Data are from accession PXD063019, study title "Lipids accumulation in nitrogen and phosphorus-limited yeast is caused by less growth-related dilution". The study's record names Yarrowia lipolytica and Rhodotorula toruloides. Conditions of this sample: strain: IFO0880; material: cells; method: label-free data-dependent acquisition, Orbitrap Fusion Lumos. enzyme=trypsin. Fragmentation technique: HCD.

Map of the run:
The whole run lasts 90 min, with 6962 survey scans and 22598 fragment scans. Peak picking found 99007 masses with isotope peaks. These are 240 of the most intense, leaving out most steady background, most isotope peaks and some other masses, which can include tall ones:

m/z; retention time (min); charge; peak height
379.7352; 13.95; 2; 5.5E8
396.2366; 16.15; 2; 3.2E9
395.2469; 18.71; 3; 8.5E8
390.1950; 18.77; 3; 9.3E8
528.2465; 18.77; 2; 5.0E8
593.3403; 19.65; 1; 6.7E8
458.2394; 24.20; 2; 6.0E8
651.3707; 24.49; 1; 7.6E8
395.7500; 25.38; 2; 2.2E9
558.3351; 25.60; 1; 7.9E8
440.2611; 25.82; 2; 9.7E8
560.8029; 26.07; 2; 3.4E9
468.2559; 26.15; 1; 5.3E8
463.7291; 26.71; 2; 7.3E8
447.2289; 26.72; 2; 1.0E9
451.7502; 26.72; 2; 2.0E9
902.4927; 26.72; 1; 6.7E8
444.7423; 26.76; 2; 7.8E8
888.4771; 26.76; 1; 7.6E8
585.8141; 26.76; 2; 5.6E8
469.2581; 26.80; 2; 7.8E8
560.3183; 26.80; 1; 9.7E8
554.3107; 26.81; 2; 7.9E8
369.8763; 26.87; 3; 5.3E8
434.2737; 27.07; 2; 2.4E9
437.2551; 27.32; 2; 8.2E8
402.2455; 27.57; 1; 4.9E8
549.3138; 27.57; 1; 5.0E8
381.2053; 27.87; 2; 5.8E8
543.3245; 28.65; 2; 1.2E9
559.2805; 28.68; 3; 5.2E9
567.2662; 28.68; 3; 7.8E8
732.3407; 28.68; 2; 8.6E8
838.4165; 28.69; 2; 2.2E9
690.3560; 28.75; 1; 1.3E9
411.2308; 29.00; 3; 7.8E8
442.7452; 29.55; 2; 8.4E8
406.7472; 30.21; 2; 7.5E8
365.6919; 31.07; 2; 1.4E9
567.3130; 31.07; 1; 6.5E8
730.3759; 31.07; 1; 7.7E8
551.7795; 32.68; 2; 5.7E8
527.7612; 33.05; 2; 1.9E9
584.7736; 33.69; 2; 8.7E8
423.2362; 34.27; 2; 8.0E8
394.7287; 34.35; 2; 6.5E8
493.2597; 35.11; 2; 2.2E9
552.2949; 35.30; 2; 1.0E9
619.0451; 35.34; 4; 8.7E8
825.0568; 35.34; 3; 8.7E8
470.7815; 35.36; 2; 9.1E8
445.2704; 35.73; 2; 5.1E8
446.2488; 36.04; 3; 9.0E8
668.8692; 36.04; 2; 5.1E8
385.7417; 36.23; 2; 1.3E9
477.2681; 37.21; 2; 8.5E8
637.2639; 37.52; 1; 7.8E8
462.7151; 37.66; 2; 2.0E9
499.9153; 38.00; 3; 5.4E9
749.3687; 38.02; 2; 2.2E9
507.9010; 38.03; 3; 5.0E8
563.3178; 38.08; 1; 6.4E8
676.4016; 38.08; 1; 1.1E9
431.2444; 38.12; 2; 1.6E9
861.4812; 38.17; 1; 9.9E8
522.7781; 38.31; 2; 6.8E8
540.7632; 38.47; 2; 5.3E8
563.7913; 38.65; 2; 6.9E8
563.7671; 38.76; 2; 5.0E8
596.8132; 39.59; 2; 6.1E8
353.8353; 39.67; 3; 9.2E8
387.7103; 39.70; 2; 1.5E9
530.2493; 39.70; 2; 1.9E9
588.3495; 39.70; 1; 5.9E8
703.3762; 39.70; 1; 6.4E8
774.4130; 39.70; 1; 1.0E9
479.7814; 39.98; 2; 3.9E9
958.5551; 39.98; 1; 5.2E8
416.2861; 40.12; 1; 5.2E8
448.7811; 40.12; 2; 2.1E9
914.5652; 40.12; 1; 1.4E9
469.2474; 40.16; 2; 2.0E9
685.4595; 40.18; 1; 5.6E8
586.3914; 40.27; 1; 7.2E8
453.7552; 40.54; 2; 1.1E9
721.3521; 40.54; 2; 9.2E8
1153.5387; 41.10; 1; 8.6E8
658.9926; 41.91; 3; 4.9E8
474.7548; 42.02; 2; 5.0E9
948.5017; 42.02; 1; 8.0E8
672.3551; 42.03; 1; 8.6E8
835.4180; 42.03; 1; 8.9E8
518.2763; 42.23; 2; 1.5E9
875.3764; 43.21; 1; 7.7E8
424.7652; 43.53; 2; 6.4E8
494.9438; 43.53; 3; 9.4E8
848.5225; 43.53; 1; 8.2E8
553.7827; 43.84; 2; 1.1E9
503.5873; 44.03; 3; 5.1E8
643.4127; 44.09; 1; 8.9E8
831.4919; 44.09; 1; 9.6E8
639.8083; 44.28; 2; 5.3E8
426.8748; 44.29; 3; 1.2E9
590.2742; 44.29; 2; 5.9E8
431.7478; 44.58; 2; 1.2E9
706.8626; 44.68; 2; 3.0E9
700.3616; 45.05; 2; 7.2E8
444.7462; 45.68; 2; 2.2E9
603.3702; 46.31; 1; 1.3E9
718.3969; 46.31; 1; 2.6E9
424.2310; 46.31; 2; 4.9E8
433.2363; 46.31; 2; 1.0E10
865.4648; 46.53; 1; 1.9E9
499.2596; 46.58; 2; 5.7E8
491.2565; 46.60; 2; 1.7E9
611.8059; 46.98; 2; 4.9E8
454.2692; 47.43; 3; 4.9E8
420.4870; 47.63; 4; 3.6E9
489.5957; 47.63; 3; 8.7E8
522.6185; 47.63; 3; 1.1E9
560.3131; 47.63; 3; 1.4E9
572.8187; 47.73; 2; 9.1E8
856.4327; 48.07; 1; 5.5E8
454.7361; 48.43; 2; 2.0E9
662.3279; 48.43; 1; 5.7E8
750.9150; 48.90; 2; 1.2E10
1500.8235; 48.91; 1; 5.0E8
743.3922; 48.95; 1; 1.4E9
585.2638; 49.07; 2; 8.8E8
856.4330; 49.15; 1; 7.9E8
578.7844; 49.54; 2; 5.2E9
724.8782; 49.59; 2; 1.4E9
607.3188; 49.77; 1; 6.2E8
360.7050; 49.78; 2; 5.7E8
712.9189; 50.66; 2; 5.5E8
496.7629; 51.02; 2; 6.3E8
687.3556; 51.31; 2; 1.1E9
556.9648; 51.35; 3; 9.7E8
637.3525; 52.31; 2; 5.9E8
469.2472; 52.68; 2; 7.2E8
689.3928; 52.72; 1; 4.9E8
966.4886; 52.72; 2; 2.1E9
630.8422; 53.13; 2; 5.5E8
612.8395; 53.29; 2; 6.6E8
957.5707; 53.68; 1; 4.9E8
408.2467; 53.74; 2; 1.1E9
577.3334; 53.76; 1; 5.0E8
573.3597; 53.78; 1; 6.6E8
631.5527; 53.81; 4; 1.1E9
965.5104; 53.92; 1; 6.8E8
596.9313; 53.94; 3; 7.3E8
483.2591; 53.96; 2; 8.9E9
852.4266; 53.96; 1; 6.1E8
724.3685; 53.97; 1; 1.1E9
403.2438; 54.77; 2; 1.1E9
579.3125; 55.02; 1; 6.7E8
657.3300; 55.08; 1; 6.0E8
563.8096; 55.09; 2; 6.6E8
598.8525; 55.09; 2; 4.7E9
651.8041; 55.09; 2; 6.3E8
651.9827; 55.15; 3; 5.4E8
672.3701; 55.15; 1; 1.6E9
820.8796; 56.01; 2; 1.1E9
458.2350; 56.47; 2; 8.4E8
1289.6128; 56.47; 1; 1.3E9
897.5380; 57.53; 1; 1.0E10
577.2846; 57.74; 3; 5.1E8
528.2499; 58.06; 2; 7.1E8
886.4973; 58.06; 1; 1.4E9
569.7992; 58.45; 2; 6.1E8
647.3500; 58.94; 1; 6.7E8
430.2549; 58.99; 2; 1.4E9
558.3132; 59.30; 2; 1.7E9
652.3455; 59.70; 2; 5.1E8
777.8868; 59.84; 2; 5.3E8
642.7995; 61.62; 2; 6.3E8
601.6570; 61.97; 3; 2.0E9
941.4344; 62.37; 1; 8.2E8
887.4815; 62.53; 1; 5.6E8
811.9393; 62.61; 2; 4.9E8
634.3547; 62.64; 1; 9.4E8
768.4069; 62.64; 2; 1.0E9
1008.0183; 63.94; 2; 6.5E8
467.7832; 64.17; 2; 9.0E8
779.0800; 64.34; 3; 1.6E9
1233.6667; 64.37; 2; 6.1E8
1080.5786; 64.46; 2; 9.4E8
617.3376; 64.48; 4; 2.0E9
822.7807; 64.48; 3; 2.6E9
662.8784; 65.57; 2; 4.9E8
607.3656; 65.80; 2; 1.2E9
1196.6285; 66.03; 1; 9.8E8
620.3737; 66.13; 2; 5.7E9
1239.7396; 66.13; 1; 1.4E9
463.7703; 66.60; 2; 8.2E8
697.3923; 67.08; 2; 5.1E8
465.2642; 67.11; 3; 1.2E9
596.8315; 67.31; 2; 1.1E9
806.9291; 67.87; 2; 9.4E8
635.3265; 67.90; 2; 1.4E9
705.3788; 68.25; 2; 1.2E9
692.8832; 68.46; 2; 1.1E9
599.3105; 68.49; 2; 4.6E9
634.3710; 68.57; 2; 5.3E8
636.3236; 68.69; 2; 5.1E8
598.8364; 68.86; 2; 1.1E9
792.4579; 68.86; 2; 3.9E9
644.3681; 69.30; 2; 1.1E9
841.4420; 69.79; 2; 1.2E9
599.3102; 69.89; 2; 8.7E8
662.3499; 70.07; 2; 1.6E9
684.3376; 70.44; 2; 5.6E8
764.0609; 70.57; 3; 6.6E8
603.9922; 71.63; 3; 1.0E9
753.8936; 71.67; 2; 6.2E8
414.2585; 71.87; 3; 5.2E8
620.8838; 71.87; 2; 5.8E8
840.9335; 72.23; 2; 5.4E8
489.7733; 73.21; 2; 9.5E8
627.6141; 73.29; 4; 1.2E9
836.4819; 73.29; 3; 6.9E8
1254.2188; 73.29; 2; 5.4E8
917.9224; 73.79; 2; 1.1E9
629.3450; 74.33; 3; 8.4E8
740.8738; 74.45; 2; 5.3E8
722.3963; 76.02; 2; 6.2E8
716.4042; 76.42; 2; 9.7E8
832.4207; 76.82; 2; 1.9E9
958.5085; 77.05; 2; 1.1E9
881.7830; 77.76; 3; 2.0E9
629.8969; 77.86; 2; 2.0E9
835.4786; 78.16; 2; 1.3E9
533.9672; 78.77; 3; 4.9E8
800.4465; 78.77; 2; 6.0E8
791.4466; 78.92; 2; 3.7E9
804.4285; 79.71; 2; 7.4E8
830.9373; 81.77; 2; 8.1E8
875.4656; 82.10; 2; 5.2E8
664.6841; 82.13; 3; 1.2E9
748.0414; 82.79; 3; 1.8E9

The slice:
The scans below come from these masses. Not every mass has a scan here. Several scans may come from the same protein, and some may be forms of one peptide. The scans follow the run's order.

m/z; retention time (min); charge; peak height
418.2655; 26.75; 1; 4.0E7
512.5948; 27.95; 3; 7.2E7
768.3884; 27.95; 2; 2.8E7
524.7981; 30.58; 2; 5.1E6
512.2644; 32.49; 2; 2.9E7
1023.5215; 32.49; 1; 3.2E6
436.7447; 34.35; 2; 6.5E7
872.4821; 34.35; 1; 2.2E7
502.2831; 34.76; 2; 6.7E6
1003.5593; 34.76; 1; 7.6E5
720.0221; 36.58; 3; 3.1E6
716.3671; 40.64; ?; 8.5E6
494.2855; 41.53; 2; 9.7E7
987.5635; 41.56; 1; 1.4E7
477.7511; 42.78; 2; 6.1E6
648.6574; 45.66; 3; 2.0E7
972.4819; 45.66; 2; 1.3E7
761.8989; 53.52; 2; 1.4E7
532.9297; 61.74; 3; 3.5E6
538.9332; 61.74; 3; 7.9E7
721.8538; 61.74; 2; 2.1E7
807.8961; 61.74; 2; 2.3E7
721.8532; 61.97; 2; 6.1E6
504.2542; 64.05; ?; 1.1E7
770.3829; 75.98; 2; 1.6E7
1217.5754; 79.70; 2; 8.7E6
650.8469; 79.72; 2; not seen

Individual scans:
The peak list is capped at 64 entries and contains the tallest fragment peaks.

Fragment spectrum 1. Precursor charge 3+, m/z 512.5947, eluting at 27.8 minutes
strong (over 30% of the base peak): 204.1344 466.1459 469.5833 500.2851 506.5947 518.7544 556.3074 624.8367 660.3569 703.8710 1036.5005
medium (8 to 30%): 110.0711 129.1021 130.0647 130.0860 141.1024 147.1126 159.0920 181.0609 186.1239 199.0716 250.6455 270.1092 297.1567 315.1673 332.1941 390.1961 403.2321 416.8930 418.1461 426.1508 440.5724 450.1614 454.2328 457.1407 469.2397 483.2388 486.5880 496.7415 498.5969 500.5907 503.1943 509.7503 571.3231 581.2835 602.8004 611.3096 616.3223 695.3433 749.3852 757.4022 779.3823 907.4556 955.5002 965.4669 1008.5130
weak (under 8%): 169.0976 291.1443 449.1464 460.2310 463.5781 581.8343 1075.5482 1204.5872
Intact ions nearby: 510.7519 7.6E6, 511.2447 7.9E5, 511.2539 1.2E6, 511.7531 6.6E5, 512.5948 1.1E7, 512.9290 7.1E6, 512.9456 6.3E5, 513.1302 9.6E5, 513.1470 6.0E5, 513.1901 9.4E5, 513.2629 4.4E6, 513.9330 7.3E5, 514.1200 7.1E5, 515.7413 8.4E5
Call: (ac)-SSAHRPTWAPAQGK, probability 99%
From: BY PROTMAP: gi|472587117|gb|EMS24616.1| protein CWC15 [Rhodosporidium toruloides NP11] gi|647394697|emb|CDR35930.1| RHTO0S01e10396g1_1 [Rhodosporidium toruloides] (FGENESH: predicted gene_2.427, A0A0K3C9S2)
Identified fragments: 110.0711 [immonium H] | 129.1021 [y1-H2O] | 130.0860 [y1-NH3] | 141.1024 [internal-AP-CO] | 147.1126 [y1] | 159.0920 [immonium W] | 169.0976 [internal-AP] | 186.1239 [y2-H2O] | 199.0716 [b2-H2O] | 204.1344 [y2] | 250.6455 [y5(2+)] | 270.1092 [b3-H2O] | 291.1443 [b5(2+)] | 297.1567 [internal-PAQ] | 315.1673 [y3-NH3] | 332.1941 [y3] | 390.1961 [b7(2+)] | 403.2321 [y4] | 416.8930 [y11(3+)] | 440.5724 [y12(3+)] | 469.5833 [y13(3+)] | 483.2388 [b8(2+)] | 500.2851 [y5] | 506.5947 [precursor-H2O(3+)] | 509.7503 [b9-H2O(2+)] | 518.7544 [b9(2+)] | 556.3074 [y10(2+)] | 571.3231 [y6] | 581.2835 [b5] | 602.8004 [b11(2+)] | 616.3223 [y11-NH3(2+)] | 624.8367 [y11(2+)] | 660.3569 [y12(2+)] | 695.3433 [b13(2+)] | 703.8710 [y13(2+)] | 757.4022 [y7] | 779.3823 [b7] | 955.5002 [y9] | 965.4669 [b8] | 1008.5130 [a9] | 1036.5005 [b9] | 1204.5872 [b11]

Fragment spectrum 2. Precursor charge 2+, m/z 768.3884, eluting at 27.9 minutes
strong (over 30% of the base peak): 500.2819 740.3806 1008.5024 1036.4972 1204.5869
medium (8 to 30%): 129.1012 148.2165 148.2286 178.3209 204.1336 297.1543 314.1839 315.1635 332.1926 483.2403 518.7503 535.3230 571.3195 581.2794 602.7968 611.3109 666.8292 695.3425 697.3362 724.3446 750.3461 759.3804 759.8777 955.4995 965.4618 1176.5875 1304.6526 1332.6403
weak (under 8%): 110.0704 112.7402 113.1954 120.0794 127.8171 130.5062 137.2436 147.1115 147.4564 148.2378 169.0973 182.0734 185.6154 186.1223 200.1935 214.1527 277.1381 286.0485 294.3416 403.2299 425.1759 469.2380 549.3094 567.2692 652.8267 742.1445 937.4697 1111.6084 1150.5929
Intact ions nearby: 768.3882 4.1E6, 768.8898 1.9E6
The same neutral mass as scan 1, in a different charge state and at about the same time. Shared peaks include that scan's b13(2+), y1, y2, y3, y4, y5, y6 and y9.
Call: (ac)-SSAHRPTWAPAQGK, probability 99%
From: BY PROTMAP: gi|472587117|gb|EMS24616.1| protein CWC15 [Rhodosporidium toruloides NP11] gi|647394697|emb|CDR35930.1| RHTO0S01e10396g1_1 [Rhodosporidium toruloides] (FGENESH: predicted gene_2.427, A0A0K3C9S2)
Identified fragments: 110.0704 [immonium H] | 129.1012 [y1-H2O] | 147.1115 [y1] | 169.0973 [internal-AP] | 186.1223 [y2-H2O] | 204.1336 [y2] | 297.1543 [internal-PAQ] | 314.1839 [y3-H2O] | 315.1635 [y3-NH3] | 332.1926 [y3] | 403.2299 [y4] | 425.1759 [b4] | 483.2403 [b8(2+)] | 500.2819 [y5] | 518.7503 [b9(2+)] | 567.2692 [b10(2+)] | 571.3195 [y6] | 581.2794 [b5] | 602.7968 [b11(2+)] | 666.8292 [b12(2+)] | 695.3425 [b13(2+)] | 740.3806 [y7-NH3] | 759.3804 [precursor-H2O(2+)] | 759.8777 [precursor-NH3(2+)] | 937.4697 [a8] | 955.4995 [y9] | 965.4618 [b8] | 1008.5024 [a9] | 1036.4972 [b9] | 1111.6084 [y10] | 1176.5875 [a11] | 1204.5869 [b11] | 1304.6526 [a12] | 1332.6403 [b12]

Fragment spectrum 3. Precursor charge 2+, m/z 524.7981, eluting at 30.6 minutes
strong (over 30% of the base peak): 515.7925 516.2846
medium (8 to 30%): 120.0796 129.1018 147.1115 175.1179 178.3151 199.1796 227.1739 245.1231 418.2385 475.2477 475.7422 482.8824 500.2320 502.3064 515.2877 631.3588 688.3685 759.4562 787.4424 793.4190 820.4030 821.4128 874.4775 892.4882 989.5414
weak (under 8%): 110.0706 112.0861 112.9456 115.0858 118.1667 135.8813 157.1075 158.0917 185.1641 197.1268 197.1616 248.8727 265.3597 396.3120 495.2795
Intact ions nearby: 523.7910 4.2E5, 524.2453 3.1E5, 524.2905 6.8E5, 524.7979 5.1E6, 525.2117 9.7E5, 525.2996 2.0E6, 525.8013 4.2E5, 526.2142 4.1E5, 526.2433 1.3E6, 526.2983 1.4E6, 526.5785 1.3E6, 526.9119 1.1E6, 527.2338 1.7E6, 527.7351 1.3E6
Call: RVFVEGVSR, probability 99%
From: FGENESH: predicted gene_6.423 protein (FGENESH: predicted gene_6.423, A0A0K3CGG8)
Identified fragments: 112.0861 [immonium R-NH3] | 120.0796 [immonium F] | 157.1075 [y1-H2O] | 158.0917 [y1-NH3] | 175.1179 [y1] | 245.1231 [y2-NH3] | 418.2385 [y4] | 502.3064 [b4] | 515.7925 [precursor-H2O(2+)] | 516.2846 [precursor-NH3(2+)] | 631.3588 [b5] | 688.3685 [b6] | 787.4424 [b7] | 793.4190 [y7] | 874.4775 [b8] | 892.4882 [y8]

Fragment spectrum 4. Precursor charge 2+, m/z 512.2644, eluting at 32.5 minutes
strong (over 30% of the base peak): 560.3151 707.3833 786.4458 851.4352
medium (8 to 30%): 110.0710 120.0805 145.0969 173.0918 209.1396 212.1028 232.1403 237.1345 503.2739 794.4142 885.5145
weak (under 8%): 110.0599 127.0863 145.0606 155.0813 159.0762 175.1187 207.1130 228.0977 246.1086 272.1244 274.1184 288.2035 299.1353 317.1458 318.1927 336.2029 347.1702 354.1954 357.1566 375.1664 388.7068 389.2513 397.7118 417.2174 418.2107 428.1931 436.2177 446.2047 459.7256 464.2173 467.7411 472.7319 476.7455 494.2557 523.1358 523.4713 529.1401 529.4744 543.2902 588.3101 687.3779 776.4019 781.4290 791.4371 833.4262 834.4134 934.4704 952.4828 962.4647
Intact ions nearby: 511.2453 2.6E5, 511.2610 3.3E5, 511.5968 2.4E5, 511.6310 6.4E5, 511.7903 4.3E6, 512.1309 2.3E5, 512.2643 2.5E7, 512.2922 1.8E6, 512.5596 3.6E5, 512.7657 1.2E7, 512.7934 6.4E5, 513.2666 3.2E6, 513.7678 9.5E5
Call: ATGSFGNTLR, probability 99%
From: Coatomer subunit gamma (FGENESH: predicted gene_5.326, A0A0K3CEE4)
Identified fragments: 120.0805 [immonium F] | 145.0606 [internal-GS] | 145.0969 [a2] | 155.0813 [b2-H2O] | 159.0762 [internal-TG] | 173.0918 [b2] | 175.1187 [y1] | 212.1028 [b3-H2O] | 228.0977 [internal-TGS-H2O] | 246.1086 [internal-TGS] | 288.2035 [y2] | 299.1353 [b4-H2O] | 317.1458 [b4] | 354.1954 [y6(2+)] | 388.7068 [y7-H2O(2+)] | 389.2513 [y3] | 397.7118 [y7(2+)] | 417.2174 [y8-H2O(2+)] | 436.2177 [a5] | 446.2047 [b5-H2O] | 464.2173 [b5] | 467.7411 [y9-H2O(2+)] | 476.7455 [y9(2+)] | 543.2902 [y5-NH3] | 560.3151 [y5] | 707.3833 [y6] | 776.4019 [y7-H2O] | 794.4142 [y7] | 833.4262 [y8-H2O] | 834.4134 [y8-NH3] | 851.4352 [y8] | 934.4704 [y9-H2O] | 952.4828 [y9]

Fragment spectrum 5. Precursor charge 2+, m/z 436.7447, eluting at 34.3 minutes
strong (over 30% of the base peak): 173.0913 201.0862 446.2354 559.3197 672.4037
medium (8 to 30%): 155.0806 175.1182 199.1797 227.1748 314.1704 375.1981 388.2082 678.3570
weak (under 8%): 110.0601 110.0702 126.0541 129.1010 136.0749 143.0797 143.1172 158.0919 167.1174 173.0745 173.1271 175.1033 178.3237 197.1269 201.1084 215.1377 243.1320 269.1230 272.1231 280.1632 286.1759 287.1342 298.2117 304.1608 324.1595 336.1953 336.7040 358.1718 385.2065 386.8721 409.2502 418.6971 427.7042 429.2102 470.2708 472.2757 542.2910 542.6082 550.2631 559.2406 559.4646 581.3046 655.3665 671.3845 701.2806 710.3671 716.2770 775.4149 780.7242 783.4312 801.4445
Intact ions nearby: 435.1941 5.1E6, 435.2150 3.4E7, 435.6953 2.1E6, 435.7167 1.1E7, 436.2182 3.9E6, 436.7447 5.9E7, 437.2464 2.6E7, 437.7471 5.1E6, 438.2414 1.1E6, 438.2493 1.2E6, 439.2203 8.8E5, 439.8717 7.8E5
Call: AELLAAER, probability 99%
From: BY PROTMAP: gi|472587117|gb|EMS24616.1| protein CWC15 [Rhodosporidium toruloides NP11] gi|647394697|emb|CDR35930.1| RHTO0S01e10396g1_1 [Rhodosporidium toruloides] (FGENESH: predicted gene_2.427, A0A0K3C9S2)
Identified fragments: 143.0797 [internal-AA] | 158.0919 [y1-NH3] | 173.0913 [a2] | 175.1182 [y1] | 199.1797 [internal-LL-CO] | 201.0862 [b2] | 215.1377 [internal-EL-CO] | 227.1748 [internal-LL] | 243.1320 [internal-EL] | 272.1231 [internal-AAE] | 280.1632 [y5(2+)] | 286.1759 [a3] | 287.1342 [y2-NH3] | 298.2117 [internal-LLA] | 304.1608 [y2] | 314.1704 [b3] | 336.7040 [y6(2+)] | 358.1718 [y3-NH3] | 375.1981 [y3] | 385.2065 [internal-LAAE] | 429.2102 [y4-NH3] | 446.2354 [y4] | 542.2910 [y5-NH3] | 559.3197 [y5] | 672.4037 [y6] | 783.4312 [y7-H2O] | 801.4445 [y7]

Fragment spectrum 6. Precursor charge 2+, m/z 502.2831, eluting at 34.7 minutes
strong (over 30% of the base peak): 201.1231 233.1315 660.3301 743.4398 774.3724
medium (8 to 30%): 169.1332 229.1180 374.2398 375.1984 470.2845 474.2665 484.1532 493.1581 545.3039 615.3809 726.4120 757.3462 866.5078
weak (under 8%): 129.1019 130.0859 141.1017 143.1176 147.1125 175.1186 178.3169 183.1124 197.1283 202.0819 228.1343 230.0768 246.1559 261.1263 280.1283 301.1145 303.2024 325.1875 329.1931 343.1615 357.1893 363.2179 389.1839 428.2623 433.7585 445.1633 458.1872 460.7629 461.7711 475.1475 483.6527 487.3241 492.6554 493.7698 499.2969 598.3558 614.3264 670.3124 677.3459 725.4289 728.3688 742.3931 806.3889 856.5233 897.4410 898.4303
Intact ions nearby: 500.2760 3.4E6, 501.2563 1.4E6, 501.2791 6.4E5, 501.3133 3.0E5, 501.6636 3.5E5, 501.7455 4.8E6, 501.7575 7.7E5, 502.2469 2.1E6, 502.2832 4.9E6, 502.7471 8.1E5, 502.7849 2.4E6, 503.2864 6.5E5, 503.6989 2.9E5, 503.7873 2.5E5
Call: M(ox)IQQLAGVK, probability 99%
From: Coatomer subunit gamma (FGENESH: predicted gene_5.326, A0A0K3CEE4)
Identified fragments: 129.1019 [y1-H2O] | 130.0859 [y1-NH3] | 147.1125 [y1] | 197.1283 [b2-CH4SO] | 228.1343 [internal-AGV] | 233.1315 [a2] | 261.1263 [b2] | 303.2024 [y3] | 325.1875 [b3-CH4SO] | 374.2398 [y4] | 389.1839 [b3] | 470.2845 [precursor-CH4SO(2+)] | 487.3241 [y5] | 493.7698 [precursor-NH3(2+)] | 598.3558 [y6-NH3] | 615.3809 [y6] | 726.4120 [y7-NH3] | 743.4398 [y7] | 856.5233 [y8]

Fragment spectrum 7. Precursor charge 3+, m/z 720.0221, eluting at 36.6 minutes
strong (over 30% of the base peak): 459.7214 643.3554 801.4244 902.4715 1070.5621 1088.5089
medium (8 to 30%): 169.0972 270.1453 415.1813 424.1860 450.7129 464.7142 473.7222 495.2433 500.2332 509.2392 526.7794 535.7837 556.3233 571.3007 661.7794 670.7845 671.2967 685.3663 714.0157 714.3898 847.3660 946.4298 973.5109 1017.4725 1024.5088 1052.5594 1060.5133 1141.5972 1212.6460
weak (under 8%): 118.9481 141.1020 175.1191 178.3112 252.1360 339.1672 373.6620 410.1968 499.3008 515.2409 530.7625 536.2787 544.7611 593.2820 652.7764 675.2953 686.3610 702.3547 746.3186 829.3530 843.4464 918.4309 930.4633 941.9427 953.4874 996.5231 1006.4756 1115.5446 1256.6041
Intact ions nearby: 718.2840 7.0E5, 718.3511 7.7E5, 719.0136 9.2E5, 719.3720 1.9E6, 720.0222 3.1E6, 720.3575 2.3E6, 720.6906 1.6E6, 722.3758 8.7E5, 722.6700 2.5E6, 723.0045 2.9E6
Call: PTRDEM(ox)TVAAPATSASGPLNR, probability 95%
From: peptidylprolyl isomerase (FGENESH: predicted gene_14.150, A0A0K3CM53)
Identified fragments: 141.1020 [internal-AP-CO] | 169.0972 [internal-AP] | 175.1191 [y1] | 252.1360 [internal-PAT-H2O] | 270.1453 [internal-PAT] | 373.6620 [b6(2+)] | 415.1813 [b7-H2O(2+)] | 424.1860 [b7(2+)] | 464.7142 [b8-H2O(2+)] | 473.7222 [b8(2+)] | 499.3008 [y4] | 500.2332 [b9-H2O(2+)] | 509.2392 [b9(2+)] | 526.7794 [y11-H2O(2+)] | 535.7837 [y11(2+)] | 544.7611 [b10(2+)] | 556.3233 [y5] | 571.3007 [y12(2+)] | 593.2820 [b11(2+)] | 643.3554 [y6] | 714.0157 [precursor-H2O(3+)] | 714.3898 [y7] | 746.3186 [b6] | 801.4244 [y8] | 829.3530 [b7-H2O] | 847.3660 [b7] | 902.4715 [y9] | 946.4298 [b8] | 973.5109 [y10] | 1017.4725 [b9] | 1024.5088 [b10-CH4SO] | 1052.5594 [y11-H2O] | 1060.5133 [a10] | 1070.5621 [y11] | 1088.5089 [b10] | 1141.5972 [y12] | 1212.6460 [y13] | 1256.6041 [b12]

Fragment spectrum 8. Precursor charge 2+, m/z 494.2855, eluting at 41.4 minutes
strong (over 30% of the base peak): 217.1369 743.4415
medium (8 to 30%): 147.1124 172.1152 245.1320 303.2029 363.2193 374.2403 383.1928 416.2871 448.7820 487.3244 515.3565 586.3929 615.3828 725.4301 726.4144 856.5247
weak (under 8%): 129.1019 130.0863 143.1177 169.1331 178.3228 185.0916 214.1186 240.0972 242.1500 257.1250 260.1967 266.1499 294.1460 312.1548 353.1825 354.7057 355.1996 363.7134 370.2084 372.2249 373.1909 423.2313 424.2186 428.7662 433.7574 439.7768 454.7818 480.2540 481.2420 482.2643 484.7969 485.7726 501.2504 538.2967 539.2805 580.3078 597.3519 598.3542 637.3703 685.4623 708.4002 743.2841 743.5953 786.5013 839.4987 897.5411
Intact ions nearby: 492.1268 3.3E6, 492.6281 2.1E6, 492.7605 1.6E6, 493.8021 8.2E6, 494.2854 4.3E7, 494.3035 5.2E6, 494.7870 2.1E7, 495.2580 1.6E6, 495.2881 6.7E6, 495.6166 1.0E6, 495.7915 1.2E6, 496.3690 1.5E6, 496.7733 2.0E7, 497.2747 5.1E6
Compared with scan 6, the neutral mass is about 16.00 Da lighter. Recurring here: that scan's y1, y3, y4, y5, y6, y7 and y8. Shifted by that mass: scan 6's b2 to 245.1320, b3 to 373.1909.
Call: MIQQLAGVK, probability 99%
From: Coatomer subunit gamma (FGENESH: predicted gene_5.326, A0A0K3CEE4)
Identified fragments: 129.1019 [y1-H2O] | 130.0863 [y1-NH3] | 147.1124 [y1] | 217.1369 [a2] | 242.1500 [internal-IQ] | 245.1320 [b2] | 257.1250 [internal-QQ] | 303.2029 [y3] | 363.7134 [y7-NH3(2+)] | 370.2084 [internal-IQQ] | 372.2249 [y7(2+)] | 373.1909 [b3] | 374.2403 [y4] | 428.7662 [y8(2+)] | 485.7726 [precursor-NH3(2+)] | 487.3244 [y5] | 501.2504 [b4] | 598.3542 [y6-NH3] | 615.3828 [y6] | 726.4144 [y7-NH3] | 743.4415 [y7] | 839.4987 [y8-NH3] | 856.5247 [y8]

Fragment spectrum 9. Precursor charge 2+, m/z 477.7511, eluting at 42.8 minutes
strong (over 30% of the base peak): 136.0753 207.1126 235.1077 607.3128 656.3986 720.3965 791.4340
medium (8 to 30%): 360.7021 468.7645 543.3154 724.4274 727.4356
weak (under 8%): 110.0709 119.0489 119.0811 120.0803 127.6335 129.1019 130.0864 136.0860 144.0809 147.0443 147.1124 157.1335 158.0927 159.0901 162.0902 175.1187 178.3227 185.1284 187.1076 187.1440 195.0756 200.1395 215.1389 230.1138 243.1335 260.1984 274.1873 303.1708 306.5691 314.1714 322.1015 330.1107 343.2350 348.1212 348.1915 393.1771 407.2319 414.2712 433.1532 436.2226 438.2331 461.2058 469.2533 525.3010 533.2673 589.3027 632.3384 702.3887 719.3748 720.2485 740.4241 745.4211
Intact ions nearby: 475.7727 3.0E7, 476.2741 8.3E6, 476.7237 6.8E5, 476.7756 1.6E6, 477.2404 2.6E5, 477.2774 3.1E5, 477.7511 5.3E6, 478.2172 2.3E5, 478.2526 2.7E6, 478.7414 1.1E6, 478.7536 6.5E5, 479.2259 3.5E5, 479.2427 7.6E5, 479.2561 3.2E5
Call: YAIEAM(ox)LK, probability 99%
From: BY PROTMAP: gi|342320976|gb|EGU12914.1| Short-chain dehydrogenase [Rhodotorula glutinis ATCC 204091] (FGENESH: predicted gene_5.395, A0A0K3CB59)
Identified fragments: 129.1019 [y1-H2O] | 130.0864 [y1-NH3] | 136.0753 [immonium Y] | 147.1124 [y1] | 157.1335 [internal-AI-CO] | 185.1284 [internal-AI] | 207.1126 [a2] | 215.1389 [internal-IE-CO] | 235.1077 [b2] | 243.1335 [internal-IE] | 260.1984 [y2] | 314.1714 [internal-AIE] | 330.1107 [internal-EAM(ox)-H2O] | 343.2350 [y3-CH4SO] | 348.1212 [internal-EAM(ox)] | 348.1915 [b3] | 360.7021 [y6(2+)] | 407.2319 [y3] | 414.2712 [y4-CH4SO] | 461.2058 [internal-IEAM(ox)] | 543.3154 [y5-CH4SO] | 589.3027 [y5-H2O] | 607.3128 [y5] | 656.3986 [y6-CH4SO] | 702.3887 [y6-H2O] | 720.3965 [y6] | 727.4356 [y7-CH4SO] | 791.4340 [y7]

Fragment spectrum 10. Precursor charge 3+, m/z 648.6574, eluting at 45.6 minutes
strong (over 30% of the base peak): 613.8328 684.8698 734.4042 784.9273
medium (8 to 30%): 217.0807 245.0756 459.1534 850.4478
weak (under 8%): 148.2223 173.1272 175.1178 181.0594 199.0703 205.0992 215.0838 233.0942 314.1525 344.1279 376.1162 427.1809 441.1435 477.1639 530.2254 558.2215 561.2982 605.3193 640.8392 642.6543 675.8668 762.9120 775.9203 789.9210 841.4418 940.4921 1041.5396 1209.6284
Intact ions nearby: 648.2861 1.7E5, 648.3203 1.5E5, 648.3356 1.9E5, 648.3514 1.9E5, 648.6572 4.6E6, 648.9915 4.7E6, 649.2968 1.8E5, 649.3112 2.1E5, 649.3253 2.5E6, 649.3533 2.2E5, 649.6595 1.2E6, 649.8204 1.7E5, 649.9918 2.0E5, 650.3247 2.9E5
Call: DEMTVAAPATSASGPLNRR, probability 90%
From: peptidylprolyl isomerase (FGENESH: predicted gene_14.150, A0A0K3CM53)
Identified fragments: 175.1178 [y1] | 205.0992 [internal-MT-CO] | 215.0838 [internal-MT-H2O] | 217.0807 [a2] | 233.0942 [internal-MT] | 245.0756 [b2] | 376.1162 [b3] | 459.1534 [b4-H2O] | 477.1639 [b4] | 558.2215 [b5-H2O] | 605.3193 [y12-NH3(2+)] | 613.8328 [y12(2+)] | 640.8392 [y13-NH3(2+)] | 642.6543 [precursor-H2O(3+)] | 675.8668 [y14-H2O(2+)] | 684.8698 [y14(2+)] | 734.4042 [y15(2+)] | 775.9203 [y16-H2O(2+)] | 784.9273 [y16(2+)] | 841.4418 [y17-H2O(2+)] | 850.4478 [y17(2+)] | 940.4921 [y9-NH3] | 1041.5396 [y10-NH3] | 1209.6284 [y12-NH3]

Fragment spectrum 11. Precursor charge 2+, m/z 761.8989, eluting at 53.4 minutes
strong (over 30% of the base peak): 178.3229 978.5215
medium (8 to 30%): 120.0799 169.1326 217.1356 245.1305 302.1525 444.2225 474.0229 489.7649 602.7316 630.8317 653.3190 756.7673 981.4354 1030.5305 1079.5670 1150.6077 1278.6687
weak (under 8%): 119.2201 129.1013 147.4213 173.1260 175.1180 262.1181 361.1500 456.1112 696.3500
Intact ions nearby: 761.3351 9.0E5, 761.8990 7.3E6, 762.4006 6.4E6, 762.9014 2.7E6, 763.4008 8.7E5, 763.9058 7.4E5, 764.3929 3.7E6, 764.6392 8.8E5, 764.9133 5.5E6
Call: LMGAATPQLAYTASK, probability 90%
From: BY PROTMAP: gi|342320976|gb|EGU12914.1| Short-chain dehydrogenase [Rhodotorula glutinis ATCC 204091] (FGENESH: predicted gene_5.395, A0A0K3CB59)
Identified fragments: 129.1013 [y1-H2O] | 217.1356 [a2] | 245.1305 [b2] | 302.1525 [b3] | 444.2225 [b5] | 489.7649 [y9(2+)] | 630.8317 [y13-H2O(2+)] | 696.3500 [y14-H2O(2+)] | 978.5215 [y9] | 1079.5670 [y10] | 1150.6077 [y11] | 1278.6687 [y13]

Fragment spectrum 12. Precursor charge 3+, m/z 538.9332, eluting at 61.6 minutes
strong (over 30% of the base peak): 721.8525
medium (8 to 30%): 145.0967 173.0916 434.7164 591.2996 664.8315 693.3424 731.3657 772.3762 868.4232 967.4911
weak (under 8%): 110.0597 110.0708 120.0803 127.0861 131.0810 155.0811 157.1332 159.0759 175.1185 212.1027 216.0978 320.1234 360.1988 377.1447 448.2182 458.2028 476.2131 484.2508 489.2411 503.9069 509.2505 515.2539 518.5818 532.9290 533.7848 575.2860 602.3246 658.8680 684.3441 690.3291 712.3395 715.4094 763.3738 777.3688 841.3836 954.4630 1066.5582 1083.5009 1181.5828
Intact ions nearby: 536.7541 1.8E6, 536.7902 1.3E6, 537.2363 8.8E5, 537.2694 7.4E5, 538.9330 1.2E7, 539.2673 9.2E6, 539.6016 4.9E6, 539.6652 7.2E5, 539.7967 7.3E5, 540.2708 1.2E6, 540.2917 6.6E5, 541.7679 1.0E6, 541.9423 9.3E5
Call: ATGGFDVVHEIENAR, probability 99%
From: peptidylprolyl isomerase (FGENESH: predicted gene_14.150, A0A0K3CM53)
Identified fragments: 110.0708 [immonium H] | 120.0803 [immonium F] | 131.0810 [internal-TG-CO] | 145.0967 [a2] | 155.0811 [b2-H2O] | 159.0759 [internal-TG] | 173.0916 [b2] | 175.1185 [y1] | 212.1027 [b3-H2O] | 216.0978 [internal-TGG] | 320.1234 [internal-GFD] | 360.1988 [y3] | 377.1447 [internal-GGFD] | 434.7164 [y7(2+)] | 484.2508 [y8(2+)] | 489.2411 [y4] | 515.2539 [y14(3+)] | 532.9290 [precursor-H2O(3+)] | 533.7848 [y9(2+)] | 591.2996 [y10(2+)] | 602.3246 [y5] | 664.8315 [y11(2+)] | 693.3424 [y12(2+)] | 721.8525 [y13(2+)] | 731.3657 [y6] | 763.3738 [y14-H2O(2+)] | 772.3762 [y14(2+)] | 868.4232 [y7] | 967.4911 [y8] | 1066.5582 [y9] | 1181.5828 [y10]

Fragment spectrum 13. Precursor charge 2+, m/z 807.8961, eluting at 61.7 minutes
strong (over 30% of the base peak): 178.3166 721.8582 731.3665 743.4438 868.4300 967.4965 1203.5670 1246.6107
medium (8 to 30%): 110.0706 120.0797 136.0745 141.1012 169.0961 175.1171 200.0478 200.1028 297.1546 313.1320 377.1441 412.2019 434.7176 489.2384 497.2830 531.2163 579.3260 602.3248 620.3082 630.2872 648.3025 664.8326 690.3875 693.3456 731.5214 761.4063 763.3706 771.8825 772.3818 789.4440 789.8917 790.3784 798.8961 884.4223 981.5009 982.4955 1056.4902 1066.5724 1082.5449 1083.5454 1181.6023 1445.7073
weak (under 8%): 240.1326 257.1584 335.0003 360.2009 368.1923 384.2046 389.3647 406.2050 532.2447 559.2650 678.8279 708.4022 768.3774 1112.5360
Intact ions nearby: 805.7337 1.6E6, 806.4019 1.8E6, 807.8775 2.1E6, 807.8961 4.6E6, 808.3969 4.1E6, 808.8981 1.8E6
The same neutral mass as scan 12, in a different charge state and at about the same time. The peaks in common include scan 12's y7(2+), y8, y9, y10, y11(2+), y12(2+), y13(2+) and y14(2+).
Call: ATGGFDVVHEIENAR, probability 99%
From: peptidylprolyl isomerase (FGENESH: predicted gene_14.150, A0A0K3CM53)
Identified fragments: 110.0706 [immonium H] | 120.0797 [immonium F] | 175.1171 [y1] | 360.2009 [y3] | 377.1441 [internal-GGFD] | 434.7176 [y7(2+)] | 489.2384 [y4] | 531.2163 [b6-H2O] | 602.3248 [y5] | 620.3082 [a7] | 630.2872 [b7-H2O] | 648.3025 [b7] | 664.8326 [y11(2+)] | 693.3456 [y12(2+)] | 721.8582 [y13(2+)] | 731.3665 [y6] | 763.3706 [y14-H2O(2+)] | 772.3818 [y14(2+)] | 798.8961 [precursor-H2O(2+)] | 868.4300 [y7] | 884.4223 [b9] | 967.4965 [y8] | 1066.5724 [y9] | 1181.6023 [y10]

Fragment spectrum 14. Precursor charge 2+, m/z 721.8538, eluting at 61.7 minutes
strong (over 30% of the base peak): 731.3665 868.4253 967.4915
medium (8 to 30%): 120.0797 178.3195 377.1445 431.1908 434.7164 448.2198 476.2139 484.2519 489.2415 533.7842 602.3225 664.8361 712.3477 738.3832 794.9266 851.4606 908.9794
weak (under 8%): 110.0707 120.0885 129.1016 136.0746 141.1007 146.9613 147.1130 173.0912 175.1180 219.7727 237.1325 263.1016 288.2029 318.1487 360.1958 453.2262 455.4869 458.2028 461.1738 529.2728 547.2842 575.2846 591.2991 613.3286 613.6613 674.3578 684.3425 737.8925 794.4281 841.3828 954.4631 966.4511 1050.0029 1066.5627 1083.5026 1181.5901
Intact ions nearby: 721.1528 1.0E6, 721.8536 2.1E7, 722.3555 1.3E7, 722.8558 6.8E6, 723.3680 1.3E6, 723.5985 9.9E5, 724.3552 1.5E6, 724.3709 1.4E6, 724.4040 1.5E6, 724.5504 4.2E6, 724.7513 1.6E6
Relative to scan 13, the neutral mass is about 172.08 Da lighter. The two peak together, so the shorter may have broken off the longer in the ion source. Shared peaks include scan 13's y5, y6, y7, y7(2+), y8, y9, y10 and y11(2+). Moved by the same mass: that scan's b7 to 476.2139 (b5 here), b9 to 712.3477 (b7 here).
Call: GGFDVVHEIENAR, probability 99%
From: peptidylprolyl isomerase (FGENESH: predicted gene_14.150, A0A0K3CM53)
Identified fragments: 110.0707 [immonium H] | 120.0797 [immonium F] | 175.1180 [y1] | 237.1325 [internal-VH] | 263.1016 [internal-FD] | 360.1958 [y3] | 377.1445 [b4] | 434.7164 [y7(2+)] | 448.2198 [a5] | 458.2028 [b5-H2O] | 476.2139 [b5] | 484.2519 [y8(2+)] | 489.2415 [y4] | 533.7842 [y9(2+)] | 547.2842 [a6] | 575.2846 [b6] | 591.2991 [y10(2+)] | 602.3225 [y5] | 664.8361 [y11(2+)] | 684.3425 [y12-H2O(2+)] | 712.3477 [b7] | 731.3665 [y6] | 841.3828 [b8] | 868.4253 [y7] | 954.4631 [b9] | 967.4915 [y8] | 1066.5627 [y9] | 1083.5026 [b10] | 1181.5901 [y10]

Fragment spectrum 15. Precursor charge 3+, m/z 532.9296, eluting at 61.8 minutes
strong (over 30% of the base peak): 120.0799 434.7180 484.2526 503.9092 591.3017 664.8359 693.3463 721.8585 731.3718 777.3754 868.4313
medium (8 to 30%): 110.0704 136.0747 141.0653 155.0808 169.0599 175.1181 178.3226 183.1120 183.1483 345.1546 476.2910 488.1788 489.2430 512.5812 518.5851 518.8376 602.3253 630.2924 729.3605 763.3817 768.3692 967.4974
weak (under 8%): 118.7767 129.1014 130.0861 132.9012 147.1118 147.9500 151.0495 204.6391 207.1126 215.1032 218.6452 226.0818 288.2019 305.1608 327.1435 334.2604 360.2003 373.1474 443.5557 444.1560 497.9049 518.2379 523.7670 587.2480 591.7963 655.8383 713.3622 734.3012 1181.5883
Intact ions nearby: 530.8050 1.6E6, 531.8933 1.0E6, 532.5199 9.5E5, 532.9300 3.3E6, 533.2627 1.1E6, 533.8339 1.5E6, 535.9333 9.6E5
Against scan 13, the neutral mass is about 18.01 Da lighter. Shared peaks include scan 13's y6, y7, y7(2+), y8, y10, y11(2+), y12(2+) and y13(2+). Moved by the same mass, divided by the ion's charge: scan 13's b7 to 630.2924, y14(2+) to 763.3817.
Call: AT(-h2o)GGFDVVHEIENAR, probability 90%
From: peptidylprolyl isomerase (FGENESH: predicted gene_14.150, A0A0K3CM53)
Identified fragments: 110.0704 [immonium H] | 120.0799 [immonium F] | 141.0653 [internal-T(-h2o)G] | 155.0808 [b2] | 175.1181 [y1] | 215.1032 [internal-DV] | 345.1546 [internal-T(-h2o)GGF] | 360.2003 [y3] | 434.7180 [y7(2+)] | 484.2526 [y8(2+)] | 489.2430 [y4] | 591.3017 [y10(2+)] | 602.3253 [y5] | 630.2924 [b7] | 664.8359 [y11(2+)] | 693.3463 [y12(2+)] | 713.3622 [y6-H2O] | 721.8585 [y13(2+)] | 729.3605 [b8] | 731.3718 [y6] | 763.3817 [y14(2+)] | 868.4313 [y7] | 967.4974 [y8] | 1181.5883 [y10]

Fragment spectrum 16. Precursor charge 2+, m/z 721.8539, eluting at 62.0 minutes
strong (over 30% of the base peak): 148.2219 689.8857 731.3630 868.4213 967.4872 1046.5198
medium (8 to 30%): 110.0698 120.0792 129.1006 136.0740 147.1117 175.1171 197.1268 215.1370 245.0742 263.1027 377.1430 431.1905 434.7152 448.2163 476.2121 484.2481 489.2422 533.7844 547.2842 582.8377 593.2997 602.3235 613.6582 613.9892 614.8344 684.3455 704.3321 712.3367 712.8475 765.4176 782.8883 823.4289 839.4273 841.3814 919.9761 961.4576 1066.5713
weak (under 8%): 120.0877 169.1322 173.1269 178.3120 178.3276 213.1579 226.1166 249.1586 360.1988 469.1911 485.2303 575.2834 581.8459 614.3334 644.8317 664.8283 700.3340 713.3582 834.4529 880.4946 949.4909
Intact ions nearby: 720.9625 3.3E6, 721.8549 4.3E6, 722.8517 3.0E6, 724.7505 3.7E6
Same precursor as scan 14 and at about the same time. Recurring here: that scan's y6, y7, y7(2+), y8, y8(2+), y9, y9(2+) and y11(2+).
Call: GGFDVVHEIENAR, probability 99%
From: peptidylprolyl isomerase (FGENESH: predicted gene_14.150, A0A0K3CM53)
Identified fragments: 110.0698 [immonium H] | 120.0792 [immonium F] | 175.1171 [y1] | 263.1027 [internal-FD] | 360.1988 [y3] | 377.1430 [b4] | 434.7152 [y7(2+)] | 448.2163 [a5] | 476.2121 [b5] | 484.2481 [y8(2+)] | 489.2422 [y4] | 533.7844 [y9(2+)] | 547.2842 [a6] | 575.2834 [b6] | 602.3235 [y5] | 664.8283 [y11(2+)] | 684.3455 [y12-H2O(2+)] | 712.3367 [b7] | 712.8475 [precursor-H2O(2+)] | 713.3582 [y6-H2O] | 731.3630 [y6] | 841.3814 [b8] | 868.4213 [y7] | 949.4909 [y8-H2O] | 967.4872 [y8] | 1066.5713 [y9]

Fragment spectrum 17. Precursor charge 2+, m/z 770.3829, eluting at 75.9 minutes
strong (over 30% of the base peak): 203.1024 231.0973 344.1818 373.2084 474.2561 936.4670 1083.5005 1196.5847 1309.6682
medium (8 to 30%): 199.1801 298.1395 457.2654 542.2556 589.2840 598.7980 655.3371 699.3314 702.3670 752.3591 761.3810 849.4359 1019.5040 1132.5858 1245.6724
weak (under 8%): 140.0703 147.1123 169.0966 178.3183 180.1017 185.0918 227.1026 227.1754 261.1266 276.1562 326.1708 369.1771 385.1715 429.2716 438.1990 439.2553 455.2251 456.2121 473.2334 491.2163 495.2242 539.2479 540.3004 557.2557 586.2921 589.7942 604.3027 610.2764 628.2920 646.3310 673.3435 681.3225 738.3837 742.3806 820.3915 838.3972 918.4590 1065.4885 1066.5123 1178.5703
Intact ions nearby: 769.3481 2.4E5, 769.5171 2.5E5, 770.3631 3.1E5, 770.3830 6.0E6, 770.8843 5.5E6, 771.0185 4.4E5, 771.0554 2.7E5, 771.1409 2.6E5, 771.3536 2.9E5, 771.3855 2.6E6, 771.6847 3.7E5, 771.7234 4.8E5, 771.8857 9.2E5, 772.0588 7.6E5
Call: TELLM(ox)SFLDTPEK, probability 99%
From: BY PROTMAP: gi|342320976|gb|EGU12914.1| Short-chain dehydrogenase [Rhodotorula glutinis ATCC 204091] (FGENESH: predicted gene_5.395, A0A0K3CB59)
Identified fragments: 147.1123 [y1] | 199.1801 [internal-LL-CO] | 203.1024 [a2] | 227.1026 [internal-PE] | 227.1754 [internal-LL] | 231.0973 [b2] | 261.1266 [internal-LM(ox)] | 276.1562 [y2] | 326.1708 [b3-H2O] | 344.1818 [b3] | 373.2084 [y3] | 429.2716 [a4] | 439.2553 [b4-H2O] | 457.2654 [b4] | 474.2561 [y4] | 495.2242 [internal-LM(ox)SF] | 540.3004 [b5-CH4SO] | 542.2556 [y9(2+)] | 586.2921 [b5-H2O] | 589.2840 [y5] | 589.7942 [y10-H2O(2+)] | 598.7980 [y10(2+)] | 604.3027 [b5] | 646.3310 [y11-H2O(2+)] | 655.3371 [y11(2+)] | 702.3670 [y6] | 738.3837 [precursor-CH4SO(2+)] | 761.3810 [precursor-H2O(2+)] | 820.3915 [b7-H2O] | 838.3972 [b7] | 849.4359 [y7] | 918.4590 [y8-H2O] | 936.4670 [y8] | 1019.5040 [y9-CH4SO] | 1065.4885 [y9-H2O] | 1066.5123 [b9] | 1083.5005 [y9] | 1132.5858 [y10-CH4SO] | 1178.5703 [y10-H2O] | 1196.5847 [y10] | 1245.6724 [y11-CH4SO] | 1309.6682 [y11]

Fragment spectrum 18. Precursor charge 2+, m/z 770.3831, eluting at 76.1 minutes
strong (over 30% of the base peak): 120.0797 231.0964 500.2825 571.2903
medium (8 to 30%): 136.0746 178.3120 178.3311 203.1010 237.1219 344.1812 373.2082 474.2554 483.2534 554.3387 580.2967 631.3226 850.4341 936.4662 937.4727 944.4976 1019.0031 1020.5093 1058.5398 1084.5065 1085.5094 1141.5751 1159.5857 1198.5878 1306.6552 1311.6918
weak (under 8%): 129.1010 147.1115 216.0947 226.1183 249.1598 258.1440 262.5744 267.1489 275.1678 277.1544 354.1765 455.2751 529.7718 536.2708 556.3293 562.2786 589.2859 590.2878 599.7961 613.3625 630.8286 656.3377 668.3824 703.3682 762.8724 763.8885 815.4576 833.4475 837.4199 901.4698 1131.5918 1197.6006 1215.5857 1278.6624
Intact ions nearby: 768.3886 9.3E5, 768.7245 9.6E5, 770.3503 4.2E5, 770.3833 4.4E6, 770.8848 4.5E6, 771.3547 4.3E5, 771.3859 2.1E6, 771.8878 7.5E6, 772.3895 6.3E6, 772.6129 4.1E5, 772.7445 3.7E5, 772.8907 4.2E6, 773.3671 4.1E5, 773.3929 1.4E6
The same precursor as scan 17 and at about the same time. Recurring here: that scan's b2, b3, y1, y3, y4, y5 and y8.
Call: TELLM(ox)SFLDTPEK, probability 99%
From: BY PROTMAP: gi|342320976|gb|EGU12914.1| Short-chain dehydrogenase [Rhodotorula glutinis ATCC 204091] (FGENESH: predicted gene_5.395, A0A0K3CB59)
Identified fragments: 120.0797 [immonium F] | 129.1010 [y1-H2O] | 147.1115 [y1] | 203.1010 [a2] | 231.0964 [b2] | 258.1440 [y2-H2O] | 344.1812 [b3] | 373.2082 [y3] | 474.2554 [y4] | 589.2859 [y5] | 590.2878 [y10-NH3(2+)] | 936.4662 [y8]

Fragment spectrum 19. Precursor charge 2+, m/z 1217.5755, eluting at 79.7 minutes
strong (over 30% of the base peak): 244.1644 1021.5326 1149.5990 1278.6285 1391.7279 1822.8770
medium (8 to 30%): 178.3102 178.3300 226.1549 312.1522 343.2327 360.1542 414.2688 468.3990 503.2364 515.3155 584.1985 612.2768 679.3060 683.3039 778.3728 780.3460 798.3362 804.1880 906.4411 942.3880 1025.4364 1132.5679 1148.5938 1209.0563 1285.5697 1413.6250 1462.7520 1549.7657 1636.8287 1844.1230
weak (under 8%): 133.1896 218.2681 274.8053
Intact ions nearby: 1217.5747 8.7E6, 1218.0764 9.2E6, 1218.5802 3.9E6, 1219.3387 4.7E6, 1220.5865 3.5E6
Call: LTSYM(ox)ADSSALEQPFDFTAVPK, probability 99%
From: Coatomer subunit gamma (FGENESH: predicted gene_5.326, A0A0K3CEE4)
Identified fragments: 226.1549 [y2-H2O] | 244.1644 [y2] | 343.2327 [y3] | 360.1542 [internal-PFD] | 414.2688 [y4] | 515.3155 [y5] | 612.2768 [b5] | 679.3060 [internal-PFDFTA] | 683.3039 [b6] | 798.3362 [b7] | 1021.5326 [y9] | 1025.4364 [b10-H2O] | 1132.5679 [y10-NH3] | 1149.5990 [y10] | 1209.0563 [precursor-NH3(2+)] | 1278.6285 [y11] | 1285.5697 [b12] | 1391.7279 [y12] | 1413.6250 [b13] | 1462.7520 [y13] | 1549.7657 [y14] | 1636.8287 [y15] | 1822.8770 [y17]

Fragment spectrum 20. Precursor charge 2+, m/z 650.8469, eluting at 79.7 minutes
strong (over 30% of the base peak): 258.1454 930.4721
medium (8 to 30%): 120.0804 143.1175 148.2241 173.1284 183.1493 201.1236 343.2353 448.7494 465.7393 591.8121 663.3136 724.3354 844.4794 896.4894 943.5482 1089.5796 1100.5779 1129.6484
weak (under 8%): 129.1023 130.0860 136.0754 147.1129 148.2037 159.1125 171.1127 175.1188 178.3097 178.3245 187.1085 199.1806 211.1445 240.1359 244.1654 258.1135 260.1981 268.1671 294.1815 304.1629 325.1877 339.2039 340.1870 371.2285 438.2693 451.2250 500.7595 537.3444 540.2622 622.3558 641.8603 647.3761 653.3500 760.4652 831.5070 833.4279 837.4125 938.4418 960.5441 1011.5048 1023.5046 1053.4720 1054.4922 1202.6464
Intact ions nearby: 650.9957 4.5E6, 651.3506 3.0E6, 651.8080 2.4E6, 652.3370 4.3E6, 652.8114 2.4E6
Call: SIGLPGLPFDER, probability 90%
From: NADPH:adrenodoxin oxidoreductase, mitochondrial (FGENESH: predicted gene_9.444, A0A0K3CKM0)
Identified fragments: 120.0804 [immonium F] | 143.1175 [internal-IG-CO] | 171.1127 [internal-IG] | 173.1284 [a2] | 175.1188 [y1] | 183.1493 [internal-LP-CO] | 201.1236 [b2] | 211.1445 [internal-LP] | 240.1359 [b3-H2O] | 258.1454 [b3] | 268.1671 [internal-GLP] | 304.1629 [y2] | 325.1877 [internal-GLPG] | 343.2353 [a4] | 371.2285 [b4] | 465.7393 [y8(2+)] | 663.3136 [y5] | 833.4279 [y7] | 930.4721 [y8] | 1100.5779 [y10]

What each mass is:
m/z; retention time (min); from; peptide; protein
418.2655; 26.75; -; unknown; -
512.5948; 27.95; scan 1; (ac)-SSAHRPTWAPAQGK; BY PROTMAP: gi|472587117|gb|EMS24616.1| protein CWC15 [Rhodosporidium toruloides NP11] gi|647394697|emb|CDR35930.1| RHTO0S01e10396g1_1 [Rhodosporidium toruloides] (A0A0K3C9S2)
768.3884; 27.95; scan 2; (ac)-SSAHRPTWAPAQGK; BY PROTMAP: gi|472587117|gb|EMS24616.1| protein CWC15 [Rhodosporidium toruloides NP11] gi|647394697|emb|CDR35930.1| RHTO0S01e10396g1_1 [Rhodosporidium toruloides] (A0A0K3C9S2)
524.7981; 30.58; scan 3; RVFVEGVSR; FGENESH: predicted gene_6.423 protein (A0A0K3CGG8)
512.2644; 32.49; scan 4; ATGSFGNTLR; Coatomer subunit gamma (A0A0K3CEE4)
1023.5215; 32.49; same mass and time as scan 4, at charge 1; ATGSFGNTLR; Coatomer subunit gamma (A0A0K3CEE4)
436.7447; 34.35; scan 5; AELLAAER; BY PROTMAP: gi|472587117|gb|EMS24616.1| protein CWC15 [Rhodosporidium toruloides NP11] gi|647394697|emb|CDR35930.1| RHTO0S01e10396g1_1 [Rhodosporidium toruloides] (A0A0K3C9S2)
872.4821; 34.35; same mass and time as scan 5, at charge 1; AELLAAER; BY PROTMAP: gi|472587117|gb|EMS24616.1| protein CWC15 [Rhodosporidium toruloides NP11] gi|647394697|emb|CDR35930.1| RHTO0S01e10396g1_1 [Rhodosporidium toruloides] (A0A0K3C9S2)
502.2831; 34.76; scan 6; M(ox)IQQLAGVK; Coatomer subunit gamma (A0A0K3CEE4)
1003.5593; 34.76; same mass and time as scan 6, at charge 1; M(ox)IQQLAGVK; Coatomer subunit gamma (A0A0K3CEE4)
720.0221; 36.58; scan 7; PTRDEM(ox)TVAAPATSASGPLNR; peptidylprolyl isomerase (A0A0K3CM53)
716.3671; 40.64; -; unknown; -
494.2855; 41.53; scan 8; MIQQLAGVK; Coatomer subunit gamma (A0A0K3CEE4)
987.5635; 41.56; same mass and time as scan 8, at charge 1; MIQQLAGVK; Coatomer subunit gamma (A0A0K3CEE4)
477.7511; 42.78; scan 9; YAIEAM(ox)LK; BY PROTMAP: gi|342320976|gb|EGU12914.1| Short-chain dehydrogenase [Rhodotorula glutinis ATCC 204091] (A0A0K3CB59)
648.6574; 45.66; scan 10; DEMTVAAPATSASGPLNRR; peptidylprolyl isomerase (A0A0K3CM53)
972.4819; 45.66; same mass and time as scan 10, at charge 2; DEMTVAAPATSASGPLNRR; peptidylprolyl isomerase (A0A0K3CM53)
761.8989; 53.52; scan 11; LMGAATPQLAYTASK; BY PROTMAP: gi|342320976|gb|EGU12914.1| Short-chain dehydrogenase [Rhodotorula glutinis ATCC 204091] (A0A0K3CB59)
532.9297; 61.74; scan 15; AT(-h2o)GGFDVVHEIENAR; peptidylprolyl isomerase (A0A0K3CM53)
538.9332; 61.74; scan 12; ATGGFDVVHEIENAR; peptidylprolyl isomerase (A0A0K3CM53)
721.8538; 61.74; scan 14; GGFDVVHEIENAR; peptidylprolyl isomerase (A0A0K3CM53)
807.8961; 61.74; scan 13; ATGGFDVVHEIENAR; peptidylprolyl isomerase (A0A0K3CM53)
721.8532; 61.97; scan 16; GGFDVVHEIENAR; peptidylprolyl isomerase (A0A0K3CM53)
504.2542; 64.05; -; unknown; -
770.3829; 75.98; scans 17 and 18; TELLM(ox)SFLDTPEK; BY PROTMAP: gi|342320976|gb|EGU12914.1| Short-chain dehydrogenase [Rhodotorula glutinis ATCC 204091] (A0A0K3CB59)
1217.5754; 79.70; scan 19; LTSYM(ox)ADSSALEQPFDFTAVPK; Coatomer subunit gamma (A0A0K3CEE4)
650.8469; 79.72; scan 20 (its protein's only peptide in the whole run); SIGLPGLPFDER; NADPH:adrenodoxin oxidoreductase, mitochondrial (A0A0K3CKM0) (rests on one peptide)

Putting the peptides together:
- Scans 1, 2 and 5: 2 peptides of BY PROTMAP: gi|472587117|gb|EMS24616.1| protein CWC15 [Rhodosporidium toruloides NP11] gi|647394697|emb|CDR35930.1| RHTO0S01e10396g1_1 [Rhodosporidium toruloides] (FGENESH: predicted gene_2.427, A0A0K3C9S2). These scans cover residues 2-15 and 55-62 of its 292 residues.
- Scans 4, 6, 8 and 19: 3 peptides of Coatomer subunit gamma (FGENESH: predicted gene_5.326, A0A0K3CEE4). These scans cover residues 227-235, 579-600 and 755-764 of its 910 residues.
- Scans 7, 10, 12, 13, 14, 15 and 16: 4 peptides of peptidylprolyl isomerase (FGENESH: predicted gene_14.150, A0A0K3CM53). These scans cover residues 504-525 and 644-658 of its 677 residues.
- Scans 9, 11, 17 and 18: 3 peptides of BY PROTMAP: gi|342320976|gb|EGU12914.1| Short-chain dehydrogenase [Rhodotorula glutinis ATCC 204091] (FGENESH: predicted gene_5.395, A0A0K3CB59). These scans cover residues 133-140, 156-170 and 201-213 of its 281 residues.